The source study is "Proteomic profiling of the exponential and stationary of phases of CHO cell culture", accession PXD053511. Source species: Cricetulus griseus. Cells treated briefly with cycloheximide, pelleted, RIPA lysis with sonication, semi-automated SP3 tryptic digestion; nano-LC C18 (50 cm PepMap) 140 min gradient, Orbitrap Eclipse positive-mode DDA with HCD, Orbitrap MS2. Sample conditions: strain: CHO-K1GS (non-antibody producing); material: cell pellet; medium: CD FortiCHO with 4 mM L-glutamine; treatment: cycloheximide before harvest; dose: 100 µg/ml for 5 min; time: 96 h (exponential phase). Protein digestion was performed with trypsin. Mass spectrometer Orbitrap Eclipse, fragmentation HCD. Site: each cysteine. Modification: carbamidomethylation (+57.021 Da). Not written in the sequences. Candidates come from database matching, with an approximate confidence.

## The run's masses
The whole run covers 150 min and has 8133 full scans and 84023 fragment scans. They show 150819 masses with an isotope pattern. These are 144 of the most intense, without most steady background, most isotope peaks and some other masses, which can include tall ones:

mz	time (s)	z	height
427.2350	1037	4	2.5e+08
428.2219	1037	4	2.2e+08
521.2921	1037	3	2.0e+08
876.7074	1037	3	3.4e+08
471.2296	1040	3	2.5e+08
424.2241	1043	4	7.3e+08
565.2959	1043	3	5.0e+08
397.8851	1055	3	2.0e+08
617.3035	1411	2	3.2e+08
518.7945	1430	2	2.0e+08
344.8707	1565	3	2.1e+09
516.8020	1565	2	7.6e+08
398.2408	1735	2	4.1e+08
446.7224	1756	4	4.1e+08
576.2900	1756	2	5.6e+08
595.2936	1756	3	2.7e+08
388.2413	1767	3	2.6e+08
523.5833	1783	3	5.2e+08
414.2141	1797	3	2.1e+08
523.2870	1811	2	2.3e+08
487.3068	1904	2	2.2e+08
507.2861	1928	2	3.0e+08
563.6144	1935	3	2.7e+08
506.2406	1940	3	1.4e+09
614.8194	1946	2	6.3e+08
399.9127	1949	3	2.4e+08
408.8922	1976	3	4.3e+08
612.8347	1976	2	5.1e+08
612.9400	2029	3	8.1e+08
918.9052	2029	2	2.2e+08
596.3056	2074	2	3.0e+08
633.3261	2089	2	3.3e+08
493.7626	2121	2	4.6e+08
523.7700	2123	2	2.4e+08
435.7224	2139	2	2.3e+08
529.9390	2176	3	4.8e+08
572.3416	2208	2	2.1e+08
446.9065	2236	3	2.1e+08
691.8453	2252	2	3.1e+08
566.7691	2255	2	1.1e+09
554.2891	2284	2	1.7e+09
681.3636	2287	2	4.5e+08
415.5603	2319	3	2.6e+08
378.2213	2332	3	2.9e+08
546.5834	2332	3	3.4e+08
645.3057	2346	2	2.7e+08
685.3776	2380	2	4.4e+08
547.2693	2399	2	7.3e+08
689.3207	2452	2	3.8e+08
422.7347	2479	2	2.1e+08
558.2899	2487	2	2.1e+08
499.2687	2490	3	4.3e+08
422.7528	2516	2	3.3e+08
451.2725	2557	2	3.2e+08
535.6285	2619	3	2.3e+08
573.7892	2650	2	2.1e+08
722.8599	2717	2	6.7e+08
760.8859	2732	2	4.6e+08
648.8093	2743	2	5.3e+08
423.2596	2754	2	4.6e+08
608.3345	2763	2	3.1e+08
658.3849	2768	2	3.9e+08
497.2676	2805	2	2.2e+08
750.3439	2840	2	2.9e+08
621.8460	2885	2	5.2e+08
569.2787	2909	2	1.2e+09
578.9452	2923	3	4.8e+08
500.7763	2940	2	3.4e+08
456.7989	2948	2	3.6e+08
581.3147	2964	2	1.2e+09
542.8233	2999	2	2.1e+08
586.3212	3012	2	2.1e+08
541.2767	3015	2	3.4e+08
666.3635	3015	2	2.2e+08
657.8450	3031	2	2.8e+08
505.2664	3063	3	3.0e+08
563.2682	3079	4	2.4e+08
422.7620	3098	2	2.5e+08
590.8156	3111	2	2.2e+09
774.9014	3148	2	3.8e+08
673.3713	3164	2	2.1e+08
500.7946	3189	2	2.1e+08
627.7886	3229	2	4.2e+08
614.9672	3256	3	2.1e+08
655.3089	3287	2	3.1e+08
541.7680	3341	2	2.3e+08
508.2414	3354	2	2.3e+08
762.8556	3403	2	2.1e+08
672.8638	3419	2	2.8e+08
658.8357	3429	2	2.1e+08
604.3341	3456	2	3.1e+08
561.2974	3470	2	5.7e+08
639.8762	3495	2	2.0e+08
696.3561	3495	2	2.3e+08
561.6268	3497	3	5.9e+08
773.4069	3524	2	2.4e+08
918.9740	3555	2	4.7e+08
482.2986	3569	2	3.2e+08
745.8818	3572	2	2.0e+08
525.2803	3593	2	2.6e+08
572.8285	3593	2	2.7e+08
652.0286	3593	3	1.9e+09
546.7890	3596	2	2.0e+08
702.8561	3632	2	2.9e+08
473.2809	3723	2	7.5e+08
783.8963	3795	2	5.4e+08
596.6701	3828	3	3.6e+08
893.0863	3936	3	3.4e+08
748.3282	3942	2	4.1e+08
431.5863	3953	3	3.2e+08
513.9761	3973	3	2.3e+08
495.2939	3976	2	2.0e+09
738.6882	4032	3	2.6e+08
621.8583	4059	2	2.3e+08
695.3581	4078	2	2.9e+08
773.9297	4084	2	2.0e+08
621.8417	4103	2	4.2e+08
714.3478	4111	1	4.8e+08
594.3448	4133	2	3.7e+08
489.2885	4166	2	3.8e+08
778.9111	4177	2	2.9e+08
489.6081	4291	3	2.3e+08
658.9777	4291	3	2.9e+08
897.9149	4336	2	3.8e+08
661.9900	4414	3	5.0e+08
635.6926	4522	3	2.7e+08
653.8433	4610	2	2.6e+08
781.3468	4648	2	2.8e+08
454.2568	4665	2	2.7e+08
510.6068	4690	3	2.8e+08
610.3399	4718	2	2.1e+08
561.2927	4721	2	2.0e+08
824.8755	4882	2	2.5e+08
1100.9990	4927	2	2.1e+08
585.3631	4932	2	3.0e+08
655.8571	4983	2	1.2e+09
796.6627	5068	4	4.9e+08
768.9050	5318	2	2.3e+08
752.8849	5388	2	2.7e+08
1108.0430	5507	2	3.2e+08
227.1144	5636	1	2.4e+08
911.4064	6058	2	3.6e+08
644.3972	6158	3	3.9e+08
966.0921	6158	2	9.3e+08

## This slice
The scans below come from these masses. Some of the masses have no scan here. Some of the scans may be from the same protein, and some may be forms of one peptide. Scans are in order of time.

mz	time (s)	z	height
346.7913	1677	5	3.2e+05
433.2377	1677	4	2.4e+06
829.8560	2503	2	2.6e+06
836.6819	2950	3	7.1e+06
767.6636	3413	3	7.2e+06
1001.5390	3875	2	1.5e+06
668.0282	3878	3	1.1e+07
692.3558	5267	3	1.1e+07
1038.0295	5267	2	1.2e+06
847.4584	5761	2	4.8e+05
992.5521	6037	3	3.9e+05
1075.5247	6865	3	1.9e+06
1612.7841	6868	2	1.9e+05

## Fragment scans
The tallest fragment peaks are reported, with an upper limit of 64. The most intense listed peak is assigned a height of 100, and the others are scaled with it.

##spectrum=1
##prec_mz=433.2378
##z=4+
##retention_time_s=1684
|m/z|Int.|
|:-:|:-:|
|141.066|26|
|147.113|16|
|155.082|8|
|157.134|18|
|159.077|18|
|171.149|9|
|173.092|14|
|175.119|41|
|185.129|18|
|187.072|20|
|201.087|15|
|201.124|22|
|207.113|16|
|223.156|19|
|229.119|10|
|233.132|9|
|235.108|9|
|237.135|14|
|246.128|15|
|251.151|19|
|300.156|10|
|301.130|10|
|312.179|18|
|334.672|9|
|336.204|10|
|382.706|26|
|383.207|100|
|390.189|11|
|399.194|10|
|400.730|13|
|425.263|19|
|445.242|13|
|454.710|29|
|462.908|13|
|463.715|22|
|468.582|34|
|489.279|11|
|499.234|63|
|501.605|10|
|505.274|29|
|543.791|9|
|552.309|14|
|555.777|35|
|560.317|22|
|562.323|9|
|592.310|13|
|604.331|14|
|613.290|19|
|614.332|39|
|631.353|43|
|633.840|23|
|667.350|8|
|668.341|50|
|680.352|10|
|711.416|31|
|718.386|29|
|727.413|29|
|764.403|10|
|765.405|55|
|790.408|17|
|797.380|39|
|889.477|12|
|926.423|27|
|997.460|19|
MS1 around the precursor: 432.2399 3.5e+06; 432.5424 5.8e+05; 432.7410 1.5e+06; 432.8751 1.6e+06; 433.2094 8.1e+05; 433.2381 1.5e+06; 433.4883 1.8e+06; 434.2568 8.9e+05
Interpretation: GAVVHYTIVNNHIHR 99%
Ion assignments: 175.119 is y1; 312.179 is y2; 425.263 is y3; 562.323 is y4; 790.408 is y6; 889.477 is y7; 445.242 is y7(2+); 552.309 is y9(2+); 633.840 is y10(2+); 468.582 is y11(3+); 501.605 is y12(3+); 543.791 is y9-NH3(2+)

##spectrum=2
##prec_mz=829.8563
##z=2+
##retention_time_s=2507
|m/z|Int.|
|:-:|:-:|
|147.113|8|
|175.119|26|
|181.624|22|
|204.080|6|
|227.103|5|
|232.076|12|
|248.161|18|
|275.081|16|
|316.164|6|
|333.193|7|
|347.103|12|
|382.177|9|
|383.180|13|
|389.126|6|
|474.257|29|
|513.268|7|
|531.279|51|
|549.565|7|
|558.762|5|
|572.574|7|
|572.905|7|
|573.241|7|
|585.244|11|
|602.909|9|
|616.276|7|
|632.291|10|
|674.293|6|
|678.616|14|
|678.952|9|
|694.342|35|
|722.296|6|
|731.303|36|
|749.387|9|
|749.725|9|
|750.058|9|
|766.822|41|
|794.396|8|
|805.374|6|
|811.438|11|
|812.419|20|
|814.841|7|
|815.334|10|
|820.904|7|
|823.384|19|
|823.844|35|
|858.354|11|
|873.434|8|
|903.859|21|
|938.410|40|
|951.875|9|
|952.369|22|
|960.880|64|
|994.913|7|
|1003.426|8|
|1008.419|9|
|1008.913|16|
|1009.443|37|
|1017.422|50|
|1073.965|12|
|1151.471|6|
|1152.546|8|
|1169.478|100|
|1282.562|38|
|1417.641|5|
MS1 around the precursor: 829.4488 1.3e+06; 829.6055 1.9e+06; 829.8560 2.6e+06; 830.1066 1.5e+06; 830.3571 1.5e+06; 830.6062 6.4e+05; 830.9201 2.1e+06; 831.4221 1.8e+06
Interpretation: unknown

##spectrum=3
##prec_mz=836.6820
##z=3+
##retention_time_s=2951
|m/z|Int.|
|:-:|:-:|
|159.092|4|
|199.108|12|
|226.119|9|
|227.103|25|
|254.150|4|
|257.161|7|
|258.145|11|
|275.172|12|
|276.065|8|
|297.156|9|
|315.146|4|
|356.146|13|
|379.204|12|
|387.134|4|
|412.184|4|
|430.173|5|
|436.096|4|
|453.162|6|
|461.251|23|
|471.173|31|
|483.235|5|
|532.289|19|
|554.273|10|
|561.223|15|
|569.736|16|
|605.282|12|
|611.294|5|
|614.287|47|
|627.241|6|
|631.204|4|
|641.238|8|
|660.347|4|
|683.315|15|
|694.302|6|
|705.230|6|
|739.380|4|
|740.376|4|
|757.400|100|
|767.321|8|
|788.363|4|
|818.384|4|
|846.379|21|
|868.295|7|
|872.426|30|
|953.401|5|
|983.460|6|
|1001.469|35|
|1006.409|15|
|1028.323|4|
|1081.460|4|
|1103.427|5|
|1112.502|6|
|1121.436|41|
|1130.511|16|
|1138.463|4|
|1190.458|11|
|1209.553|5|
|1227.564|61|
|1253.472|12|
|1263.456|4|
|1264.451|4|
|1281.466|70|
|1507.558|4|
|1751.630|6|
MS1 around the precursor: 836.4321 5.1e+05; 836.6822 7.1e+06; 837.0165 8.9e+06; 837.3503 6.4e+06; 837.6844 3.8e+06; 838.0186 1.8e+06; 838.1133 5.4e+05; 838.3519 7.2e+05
Interpretation: GPVYHEYCDCPEEDPQAWQK 99%
Ion assignments: 275.172 is y2; 461.251 is y3; 532.289 is y4; 660.347 is y5; 757.400 is y6; 379.204 is y6(2+); 872.426 is y7; 1001.469 is y8; 1130.511 is y9; 1227.564 is y10; 614.287 is y10(2+); 694.302 is y11(2+); 254.150 is b3; 554.273 is b5; 683.315 is b6; 846.379 is b7; 1006.409 is b8; 1121.436 is b9; 561.223 is b9(2+); 1281.466 is b10; 641.238 is b10(2+); 1507.558 is b12; 1751.630 is b14; 257.161 is y2-H2O; 258.145 is y2-NH3; 740.376 is y6-NH3; 983.460 is y8-H2O; 1112.502 is y9-H2O; 1209.553 is y10-H2O; 605.282 is y10-H2O(2+); 1103.427 is b9-H2O; 1263.456 is b10-H2O; 818.384 is a7; 1253.472 is a10; 199.108 is int PE-CO; 226.119 is int PQ; 227.103 is int PE; 276.065 is int CD; 297.156 is int PQA; 315.146 is int WQ; 356.146 is int PEE; 387.134 is int CPE; 412.184 is int DPQA; 430.173 is int YHE; 436.096 is int CDC; 471.173 is int PEED; 483.235 is int PQAW; 611.294 is int PQAWQ; 159.092 is immonium W; 1264.451 is b10-H2O M+1

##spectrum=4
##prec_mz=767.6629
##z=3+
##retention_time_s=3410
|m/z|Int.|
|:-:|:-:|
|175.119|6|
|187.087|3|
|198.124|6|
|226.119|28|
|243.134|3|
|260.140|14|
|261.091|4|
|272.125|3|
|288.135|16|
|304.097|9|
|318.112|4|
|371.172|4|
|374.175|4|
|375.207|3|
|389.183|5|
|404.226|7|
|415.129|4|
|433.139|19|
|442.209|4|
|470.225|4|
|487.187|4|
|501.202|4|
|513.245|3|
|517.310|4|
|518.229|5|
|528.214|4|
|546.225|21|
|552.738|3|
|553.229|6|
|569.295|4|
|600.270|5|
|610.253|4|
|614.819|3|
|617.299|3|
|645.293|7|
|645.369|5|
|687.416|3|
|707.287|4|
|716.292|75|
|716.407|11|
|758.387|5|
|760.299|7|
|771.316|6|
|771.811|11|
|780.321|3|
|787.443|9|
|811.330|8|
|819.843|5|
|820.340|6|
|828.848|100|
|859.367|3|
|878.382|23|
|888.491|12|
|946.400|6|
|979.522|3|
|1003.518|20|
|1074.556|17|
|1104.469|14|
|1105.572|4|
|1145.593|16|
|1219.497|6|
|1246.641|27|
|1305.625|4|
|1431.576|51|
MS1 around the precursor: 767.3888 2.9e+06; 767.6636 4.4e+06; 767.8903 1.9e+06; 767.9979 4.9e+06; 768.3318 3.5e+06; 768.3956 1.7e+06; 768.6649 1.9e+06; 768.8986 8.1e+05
Interpretation: DGMELVPQPDDGTSVCQCHR 99%
Ion assignments: 175.119 is y1; 600.270 is y4; 760.299 is y5; 859.367 is y6; 946.400 is y7; 1104.469 is y9; 552.738 is y9(2+); 1219.497 is y10; 610.253 is y10(2+); 1431.576 is y12; 716.292 is y12(2+); 780.321 is y13(2+); 828.848 is y14(2+); 878.382 is y15(2+); 304.097 is b3; 433.139 is b4; 546.225 is b5; 645.293 is b6; 707.287 is y12-H2O(2+); 771.316 is y13-H2O(2+); 771.811 is y13-NH3(2+); 819.843 is y14-H2O(2+); 820.340 is y14-NH3(2+); 415.129 is b4-H2O; 528.214 is b5-H2O; 518.229 is a5; 617.299 is a6; 198.124 is int PQ-CO; 226.119 is int PQ; 243.134 is int EL; 261.091 is int ME; 318.112 is int GME; 374.175 is int MEL; 553.229 is int PQPDD
Looks chimeric with: TWTAADTAAQITQR (2+), giving 288.135 is b2; 389.183 is b3; 404.226 is y3; 517.310 is y4; 645.369 is y5; 716.407 is y6; 787.443 is y7; 888.491 is y8; 1003.518 is y9; 1074.556 is y10; 1145.593 is y11; 1246.641 is y12

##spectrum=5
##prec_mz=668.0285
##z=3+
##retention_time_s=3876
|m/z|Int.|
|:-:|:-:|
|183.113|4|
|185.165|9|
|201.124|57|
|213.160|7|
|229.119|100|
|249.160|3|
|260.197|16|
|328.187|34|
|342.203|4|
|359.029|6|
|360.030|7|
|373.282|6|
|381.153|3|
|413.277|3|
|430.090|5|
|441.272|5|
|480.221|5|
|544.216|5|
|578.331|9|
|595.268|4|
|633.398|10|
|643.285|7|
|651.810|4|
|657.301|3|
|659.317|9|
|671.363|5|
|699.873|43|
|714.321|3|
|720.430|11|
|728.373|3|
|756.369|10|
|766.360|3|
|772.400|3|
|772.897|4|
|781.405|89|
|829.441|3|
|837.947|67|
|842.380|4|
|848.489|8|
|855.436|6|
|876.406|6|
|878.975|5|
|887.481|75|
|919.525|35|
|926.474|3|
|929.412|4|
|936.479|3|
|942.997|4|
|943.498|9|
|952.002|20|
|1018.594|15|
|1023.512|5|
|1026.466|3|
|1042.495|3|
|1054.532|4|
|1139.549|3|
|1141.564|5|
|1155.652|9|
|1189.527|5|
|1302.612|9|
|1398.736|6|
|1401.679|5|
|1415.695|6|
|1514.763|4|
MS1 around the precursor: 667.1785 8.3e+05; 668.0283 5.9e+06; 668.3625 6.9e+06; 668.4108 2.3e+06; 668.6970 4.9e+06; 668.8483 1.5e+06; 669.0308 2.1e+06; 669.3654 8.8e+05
Interpretation: VEVLYGGEHVAQSPYILK 99%
Ion assignments: 260.197 is y2; 373.282 is y3; 633.398 is y5; 720.430 is y6; 848.489 is y7; 919.525 is y8; 1018.594 is y9; 1155.652 is y10; 578.331 is y10(2+); 671.363 is y12(2+); 1398.736 is y13; 699.873 is y13(2+); 781.405 is y14(2+); 837.947 is y15(2+); 887.481 is y16(2+); 952.002 is y17(2+); 229.119 is b2; 328.187 is b3; 441.272 is b4; 772.400 is y14-H2O(2+); 772.897 is y14-NH3(2+); 829.441 is y15-NH3(2+); 878.975 is y16-NH3(2+); 942.997 is y17-H2O(2+); 943.498 is y17-NH3(2+); 201.124 is a2; 413.277 is a4; 185.165 is int VL-CO; 213.160 is int VL; 342.203 is int EVL; 381.153 is int GGEH

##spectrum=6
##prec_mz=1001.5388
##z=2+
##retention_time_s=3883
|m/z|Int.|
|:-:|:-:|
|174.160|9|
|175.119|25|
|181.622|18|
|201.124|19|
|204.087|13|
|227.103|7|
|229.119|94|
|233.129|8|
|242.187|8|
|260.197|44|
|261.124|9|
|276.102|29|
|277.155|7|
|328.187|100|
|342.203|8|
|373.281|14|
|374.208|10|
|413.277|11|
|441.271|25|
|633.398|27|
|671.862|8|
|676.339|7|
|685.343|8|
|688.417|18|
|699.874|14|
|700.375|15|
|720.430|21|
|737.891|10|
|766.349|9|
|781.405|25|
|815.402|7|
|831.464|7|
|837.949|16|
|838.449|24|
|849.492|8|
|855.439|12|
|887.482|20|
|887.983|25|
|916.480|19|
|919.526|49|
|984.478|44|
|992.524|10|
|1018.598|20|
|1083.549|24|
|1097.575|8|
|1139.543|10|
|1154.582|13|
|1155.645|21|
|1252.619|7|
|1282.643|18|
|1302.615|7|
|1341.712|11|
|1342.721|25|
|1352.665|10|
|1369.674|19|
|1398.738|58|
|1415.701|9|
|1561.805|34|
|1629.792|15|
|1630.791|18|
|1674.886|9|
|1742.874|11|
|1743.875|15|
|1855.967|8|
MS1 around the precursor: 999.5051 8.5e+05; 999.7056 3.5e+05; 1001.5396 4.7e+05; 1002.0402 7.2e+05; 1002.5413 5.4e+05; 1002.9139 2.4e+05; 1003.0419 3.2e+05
The same neutral mass as scan 5, at another charge and at about the same time. Recurring here: scan 5's y8, y9, y10, y13, y13(2+), y14(2+), y15(2+) and y16(2+).
Interpretation: VEVLYGGEHVAQSPYILK 99%
Ion assignments: 260.197 is y2; 373.281 is y3; 633.398 is y5; 720.430 is y6; 919.526 is y8; 1018.598 is y9; 1155.645 is y10; 1341.712 is y12; 1398.738 is y13; 699.874 is y13(2+); 1561.805 is y14; 781.405 is y14(2+); 1674.886 is y15; 837.949 is y15(2+); 887.482 is y16(2+); 229.119 is b2; 328.187 is b3; 441.271 is b4; 984.478 is b9; 1083.549 is b10; 1154.582 is b11; 1282.643 is b12; 1369.674 is b13; 685.343 is b13(2+); 1629.792 is b15; 815.402 is b15(2+); 1742.874 is b16; 1855.967 is b17; 242.187 is y2-H2O; 831.464 is y7-NH3; 676.339 is b13-H2O(2+); 201.124 is a2; 413.277 is a4; 992.524 is parent-H2O(2+); 233.129 is int PY-CO; 261.124 is int PY; 277.155 is int LY; 342.203 is int EVL; 374.208 is int PYI; 700.375 is y13(2+) M+1; 838.449 is y15(2+) M+1; 887.983 is y16(2+) M+1; 1630.791 is b15 M+1; 1743.875 is b16 M+1

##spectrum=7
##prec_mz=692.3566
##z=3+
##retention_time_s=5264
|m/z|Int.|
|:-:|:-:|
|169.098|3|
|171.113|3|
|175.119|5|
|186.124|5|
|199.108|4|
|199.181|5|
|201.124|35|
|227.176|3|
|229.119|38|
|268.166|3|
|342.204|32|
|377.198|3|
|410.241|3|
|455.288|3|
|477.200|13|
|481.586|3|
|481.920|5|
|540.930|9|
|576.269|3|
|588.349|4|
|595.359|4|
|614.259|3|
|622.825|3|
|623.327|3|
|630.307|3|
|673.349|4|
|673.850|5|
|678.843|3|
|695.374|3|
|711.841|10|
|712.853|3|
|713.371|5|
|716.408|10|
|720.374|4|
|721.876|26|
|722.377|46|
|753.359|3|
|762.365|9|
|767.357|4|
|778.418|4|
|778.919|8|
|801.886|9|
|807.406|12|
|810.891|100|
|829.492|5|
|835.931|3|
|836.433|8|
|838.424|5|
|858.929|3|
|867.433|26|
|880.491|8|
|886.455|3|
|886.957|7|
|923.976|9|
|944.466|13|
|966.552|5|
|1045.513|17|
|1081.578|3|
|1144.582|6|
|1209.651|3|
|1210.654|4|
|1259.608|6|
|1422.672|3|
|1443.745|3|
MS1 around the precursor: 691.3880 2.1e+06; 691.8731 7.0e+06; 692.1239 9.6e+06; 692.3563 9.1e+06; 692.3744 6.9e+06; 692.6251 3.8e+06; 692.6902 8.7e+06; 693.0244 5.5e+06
Interpretation: DIILPTYDVTHSTLEAMR 99%
Ion assignments: 175.119 is y1; 377.198 is y3; 720.374 is y6; 807.406 is y7; 944.466 is y8; 1045.513 is y9; 1144.582 is y10; 1259.608 is y11; 630.307 is y11(2+); 1422.672 is y12; 711.841 is y12(2+); 762.365 is y13(2+); 810.891 is y14(2+); 867.433 is y15(2+); 923.976 is y16(2+); 229.119 is b2; 342.204 is b3; 455.288 is b4; 753.359 is y13-H2O(2+); 801.886 is y14-H2O(2+); 201.124 is a2; 171.113 is int PT-CO; 199.108 is int PT; 199.181 is int II-CO; 227.176 is int II; 477.200 is int PTYD; 576.269 is int PTYDV

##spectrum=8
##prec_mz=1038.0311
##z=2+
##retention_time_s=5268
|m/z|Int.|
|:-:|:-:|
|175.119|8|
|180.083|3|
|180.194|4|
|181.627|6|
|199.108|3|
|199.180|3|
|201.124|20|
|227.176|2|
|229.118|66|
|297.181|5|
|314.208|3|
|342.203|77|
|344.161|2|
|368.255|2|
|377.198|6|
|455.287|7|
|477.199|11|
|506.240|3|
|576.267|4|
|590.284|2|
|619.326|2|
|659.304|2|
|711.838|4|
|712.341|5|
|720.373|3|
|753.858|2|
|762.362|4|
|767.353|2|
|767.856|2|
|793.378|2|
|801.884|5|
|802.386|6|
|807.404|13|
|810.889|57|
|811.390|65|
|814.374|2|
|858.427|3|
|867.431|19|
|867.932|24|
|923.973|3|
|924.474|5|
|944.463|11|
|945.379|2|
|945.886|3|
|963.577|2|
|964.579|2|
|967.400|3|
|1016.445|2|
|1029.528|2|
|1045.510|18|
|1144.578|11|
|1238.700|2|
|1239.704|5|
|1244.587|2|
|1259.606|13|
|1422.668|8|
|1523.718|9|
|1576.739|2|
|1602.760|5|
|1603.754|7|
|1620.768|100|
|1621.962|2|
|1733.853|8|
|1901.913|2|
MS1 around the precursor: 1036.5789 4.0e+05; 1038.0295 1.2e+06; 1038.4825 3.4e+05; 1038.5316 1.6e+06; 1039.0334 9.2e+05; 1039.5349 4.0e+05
The same neutral mass as scan 7, in a different charge state and at about the same time. Shared peaks include that scan's y10, y11, y12, y12(2+), y13(2+), y14(2+), y15(2+) and y16(2+).
Interpretation: DIILPTYDVTHSTLEAMR 99%
Ion assignments: 175.119 is y1; 377.198 is y3; 506.240 is y4; 619.326 is y5; 720.373 is y6; 807.404 is y7; 944.463 is y8; 1045.510 is y9; 1144.578 is y10; 1259.606 is y11; 1422.668 is y12; 711.838 is y12(2+); 1523.718 is y13; 762.362 is y13(2+); 1620.768 is y14; 810.889 is y14(2+); 1733.853 is y15; 867.431 is y15(2+); 923.973 is y16(2+); 229.118 is b2; 342.203 is b3; 455.287 is b4; 1602.760 is y14-H2O; 1603.754 is y14-NH3; 801.884 is y14-H2O(2+); 858.427 is y15-H2O(2+); 201.124 is a2; 314.208 is a3; 199.108 is int PT; 199.180 is int II-CO; 227.176 is int II; 477.199 is int PTYD; 576.267 is int PTYDV; 712.341 is y12(2+) M+1; 802.386 is y14-H2O(2+) M+1; 811.390 is y14(2+) M+1; 867.932 is y15(2+) M+1; 924.474 is y16(2+) M+1

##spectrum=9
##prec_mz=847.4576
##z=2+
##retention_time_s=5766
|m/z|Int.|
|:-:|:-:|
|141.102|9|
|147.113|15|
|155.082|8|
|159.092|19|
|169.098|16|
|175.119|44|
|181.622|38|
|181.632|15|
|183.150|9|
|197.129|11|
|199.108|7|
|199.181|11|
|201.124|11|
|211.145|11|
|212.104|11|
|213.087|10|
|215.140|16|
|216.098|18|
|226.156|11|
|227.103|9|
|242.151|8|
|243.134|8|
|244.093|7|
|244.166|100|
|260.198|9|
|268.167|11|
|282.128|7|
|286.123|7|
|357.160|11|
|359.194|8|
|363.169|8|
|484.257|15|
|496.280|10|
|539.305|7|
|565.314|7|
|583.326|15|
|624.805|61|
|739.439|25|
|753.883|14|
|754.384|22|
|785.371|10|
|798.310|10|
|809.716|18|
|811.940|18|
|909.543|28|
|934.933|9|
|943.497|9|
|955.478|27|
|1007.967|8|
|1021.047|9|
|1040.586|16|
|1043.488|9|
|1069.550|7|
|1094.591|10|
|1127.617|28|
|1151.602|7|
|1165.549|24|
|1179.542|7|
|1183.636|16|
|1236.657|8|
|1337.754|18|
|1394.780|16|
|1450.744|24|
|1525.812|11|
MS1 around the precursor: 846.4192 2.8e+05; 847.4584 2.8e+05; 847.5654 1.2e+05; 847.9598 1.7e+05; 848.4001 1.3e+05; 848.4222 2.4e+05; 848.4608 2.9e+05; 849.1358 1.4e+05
Interpretation: APMGPLSMGLPLAVDPK 99%
Ion assignments: 147.113 is y1; 244.166 is y2; 359.194 is y3; 739.439 is y7; 909.543 is y9; 1040.586 is y10; 1127.617 is y11; 1337.754 is y13; 1394.780 is y14; 1525.812 is y15; 811.940 is y16(2+); 169.098 is b2; 357.160 is b4; 785.371 is b8; 955.478 is b10; 1236.657 is b13; 1450.744 is b15; 226.156 is y2-H2O; 282.128 is b3-H2O; 141.102 is a2; 268.167 is int GPL; 286.123 is int PMG; 496.280 is int PLAVD

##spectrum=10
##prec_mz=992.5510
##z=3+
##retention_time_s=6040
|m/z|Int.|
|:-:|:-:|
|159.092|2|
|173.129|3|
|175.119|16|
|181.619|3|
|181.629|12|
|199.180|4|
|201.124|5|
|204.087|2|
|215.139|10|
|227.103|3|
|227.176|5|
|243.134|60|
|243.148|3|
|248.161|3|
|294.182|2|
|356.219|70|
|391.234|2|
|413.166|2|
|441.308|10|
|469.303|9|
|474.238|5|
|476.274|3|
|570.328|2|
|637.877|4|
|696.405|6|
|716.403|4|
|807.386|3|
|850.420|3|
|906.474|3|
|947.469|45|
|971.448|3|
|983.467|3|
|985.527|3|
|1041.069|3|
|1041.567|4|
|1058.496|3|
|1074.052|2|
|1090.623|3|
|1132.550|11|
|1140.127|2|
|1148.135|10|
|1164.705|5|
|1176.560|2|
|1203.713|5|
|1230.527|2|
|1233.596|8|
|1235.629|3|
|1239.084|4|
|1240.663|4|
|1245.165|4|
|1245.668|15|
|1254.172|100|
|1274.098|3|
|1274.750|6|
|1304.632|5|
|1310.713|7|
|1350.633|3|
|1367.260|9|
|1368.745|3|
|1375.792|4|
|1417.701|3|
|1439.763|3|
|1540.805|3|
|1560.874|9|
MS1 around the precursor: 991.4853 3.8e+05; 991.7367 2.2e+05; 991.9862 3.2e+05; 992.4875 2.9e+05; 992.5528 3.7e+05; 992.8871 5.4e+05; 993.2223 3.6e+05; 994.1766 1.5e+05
Interpretation: LELLPDTLLRPSPLLATGQPSGTEDLTK 99%
Ion assignments: 248.161 is y2; 476.274 is y4; 850.420 is y8; 947.469 is y9; 474.238 is y9(2+); 1132.550 is y11; 1233.596 is y12; 1304.632 is y13; 906.474 is y18(2+); 1041.069 is y20(2+); 1148.135 is y22(2+); 1254.172 is y24(2+); 1310.713 is y25(2+); 1367.260 is y26(2+); 243.134 is b2; 356.219 is b3; 469.303 is b4; 1164.705 is b10; 1058.496 is y10-NH3; 1245.165 is y24-H2O(2+); 1245.668 is y24-NH3(2+); 215.139 is a2; 441.308 is a4; 199.180 is int LL-CO; 227.176 is int LL; 696.405 is int PDTLLR; 1041.567 is y20(2+) M+1

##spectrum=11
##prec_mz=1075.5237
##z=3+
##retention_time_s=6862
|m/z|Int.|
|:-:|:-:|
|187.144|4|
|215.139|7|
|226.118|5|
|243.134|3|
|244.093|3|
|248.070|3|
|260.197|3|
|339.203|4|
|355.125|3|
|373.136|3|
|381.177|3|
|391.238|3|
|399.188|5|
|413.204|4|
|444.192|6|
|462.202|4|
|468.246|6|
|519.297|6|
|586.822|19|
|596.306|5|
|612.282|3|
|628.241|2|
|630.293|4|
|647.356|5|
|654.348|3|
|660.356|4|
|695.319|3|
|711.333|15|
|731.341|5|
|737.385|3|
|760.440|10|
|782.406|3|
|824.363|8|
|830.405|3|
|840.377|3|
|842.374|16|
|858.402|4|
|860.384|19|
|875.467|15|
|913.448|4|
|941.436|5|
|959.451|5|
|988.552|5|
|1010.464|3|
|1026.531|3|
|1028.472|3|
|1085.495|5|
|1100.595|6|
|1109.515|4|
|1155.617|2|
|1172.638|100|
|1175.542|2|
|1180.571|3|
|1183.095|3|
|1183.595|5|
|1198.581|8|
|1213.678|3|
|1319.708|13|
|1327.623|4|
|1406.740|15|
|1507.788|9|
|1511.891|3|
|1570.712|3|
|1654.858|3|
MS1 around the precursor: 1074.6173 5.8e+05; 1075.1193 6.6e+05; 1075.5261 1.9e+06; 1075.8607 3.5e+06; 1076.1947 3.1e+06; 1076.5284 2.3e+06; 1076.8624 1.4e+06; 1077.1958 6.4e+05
Interpretation: TLSCPATEPQIEQDFTSFPSIDLQQMLK 99%
Ion assignments: 260.197 is y2; 391.238 is y3; 519.297 is y4; 647.356 is y5; 760.440 is y6; 875.467 is y7; 988.552 is y8; 1172.638 is y10; 586.822 is y10(2+); 1319.708 is y11; 660.356 is y11(2+); 1406.740 is y12; 1507.788 is y13; 1654.858 is y14; 1183.095 is y20(2+); 215.139 is b2; 462.202 is b4; 630.293 is b6; 731.341 is b7; 860.384 is b8; 1085.495 is b10; 1198.581 is b11; 1327.623 is b12; 1570.712 is b14; 1155.617 is y10-NH3; 444.192 is b4-H2O; 612.282 is b6-H2O; 842.374 is b8-H2O; 1180.571 is b11-H2O; 187.144 is a2; 226.118 is int PQ; 243.134 is int IE; 244.093 is int QD; 248.070 is int SC; 339.203 is int PQI; 355.125 is int EQD-H2O; 373.136 is int EQD; 399.188 is int PATE; 413.204 is int PSID; 468.246 is int EPQI; 596.306 is int PQIEQ; 654.348 is int PSIDLQ; 711.333 is int PQIEQD; 1183.595 is y20(2+) M+1

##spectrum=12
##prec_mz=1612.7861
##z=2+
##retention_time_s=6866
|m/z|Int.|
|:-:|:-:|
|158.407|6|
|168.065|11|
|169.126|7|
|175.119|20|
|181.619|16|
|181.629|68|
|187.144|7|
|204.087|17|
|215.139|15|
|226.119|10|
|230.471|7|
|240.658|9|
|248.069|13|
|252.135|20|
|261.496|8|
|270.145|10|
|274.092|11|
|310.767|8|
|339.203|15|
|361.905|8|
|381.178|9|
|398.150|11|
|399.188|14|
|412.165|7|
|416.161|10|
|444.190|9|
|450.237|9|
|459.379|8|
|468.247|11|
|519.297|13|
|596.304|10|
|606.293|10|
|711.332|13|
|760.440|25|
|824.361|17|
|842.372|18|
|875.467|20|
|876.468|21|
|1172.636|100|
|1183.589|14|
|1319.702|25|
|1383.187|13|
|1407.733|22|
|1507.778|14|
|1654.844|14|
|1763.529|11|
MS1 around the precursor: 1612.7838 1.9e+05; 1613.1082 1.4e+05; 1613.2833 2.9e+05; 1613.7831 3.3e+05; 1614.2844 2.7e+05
The same neutral mass as scan 11, at another charge and at about the same time. Recurring here: that scan's b2, y4, y6, y7, y10, y11, y13 and y14.
Interpretation: TLSCPATEPQIEQDFTSFPSIDLQQMLK 90%
Ion assignments: 519.297 is y4; 760.440 is y6; 875.467 is y7; 1172.636 is y10; 1319.702 is y11; 1507.778 is y13; 1654.844 is y14; 215.139 is b2; 444.190 is b4-H2O; 842.372 is b8-H2O; 187.144 is a2; 252.135 is int PAT-H2O; 270.145 is int PAT; 339.203 is int PQI; 399.188 is int PATE; 416.161 is int SCPA; 468.247 is int EPQI; 596.304 is int PQIEQ; 711.332 is int PQIEQD; 876.468 is y7 M+1

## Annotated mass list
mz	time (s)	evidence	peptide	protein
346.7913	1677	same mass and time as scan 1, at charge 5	GAVVHYTIVNNHIHR	Poglut3
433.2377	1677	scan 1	GAVVHYTIVNNHIHR	Poglut3
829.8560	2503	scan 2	no label	-
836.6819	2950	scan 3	GPVYHEYCDCPEEDPQAWQK	Poglut3
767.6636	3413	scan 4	DGMELVPQPDDGTSVCQCHR	Poglut3
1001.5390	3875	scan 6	VEVLYGGEHVAQSPYILK	Poglut3
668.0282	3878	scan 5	VEVLYGGEHVAQSPYILK	Poglut3
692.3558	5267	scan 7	DIILPTYDVTHSTLEAMR	Poglut3
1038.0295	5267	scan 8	DIILPTYDVTHSTLEAMR	Poglut3
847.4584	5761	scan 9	APMGPLSMGLPLAVDPK	Nuclear receptor corepressor 2 (G3HX52)
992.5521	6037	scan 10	LELLPDTLLRPSPLLATGQPSGTEDLTK	Nuclear receptor corepressor 2 (G3HX52)
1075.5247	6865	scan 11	TLSCPATEPQIEQDFTSFPSIDLQQMLK	Poglut3
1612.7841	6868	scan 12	TLSCPATEPQIEQDFTSFPSIDLQQMLK	Poglut3

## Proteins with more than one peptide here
- Scans 1, 3, 4, 5, 6, 7, 8, 11 and 12: 6 peptides of KDEL motif-containing protein 2 (Poglut3, A0A061I344). These scans cover residues 115-180, 191-205, 270-287 and 480-499 of its 507 residues.
- Scans 9 and 10: 2 peptides of Nuclear receptor corepressor 2 (I79_015569, G3HX52). These scans cover residues 110-137 and 1134-1150 of its 2530 residues.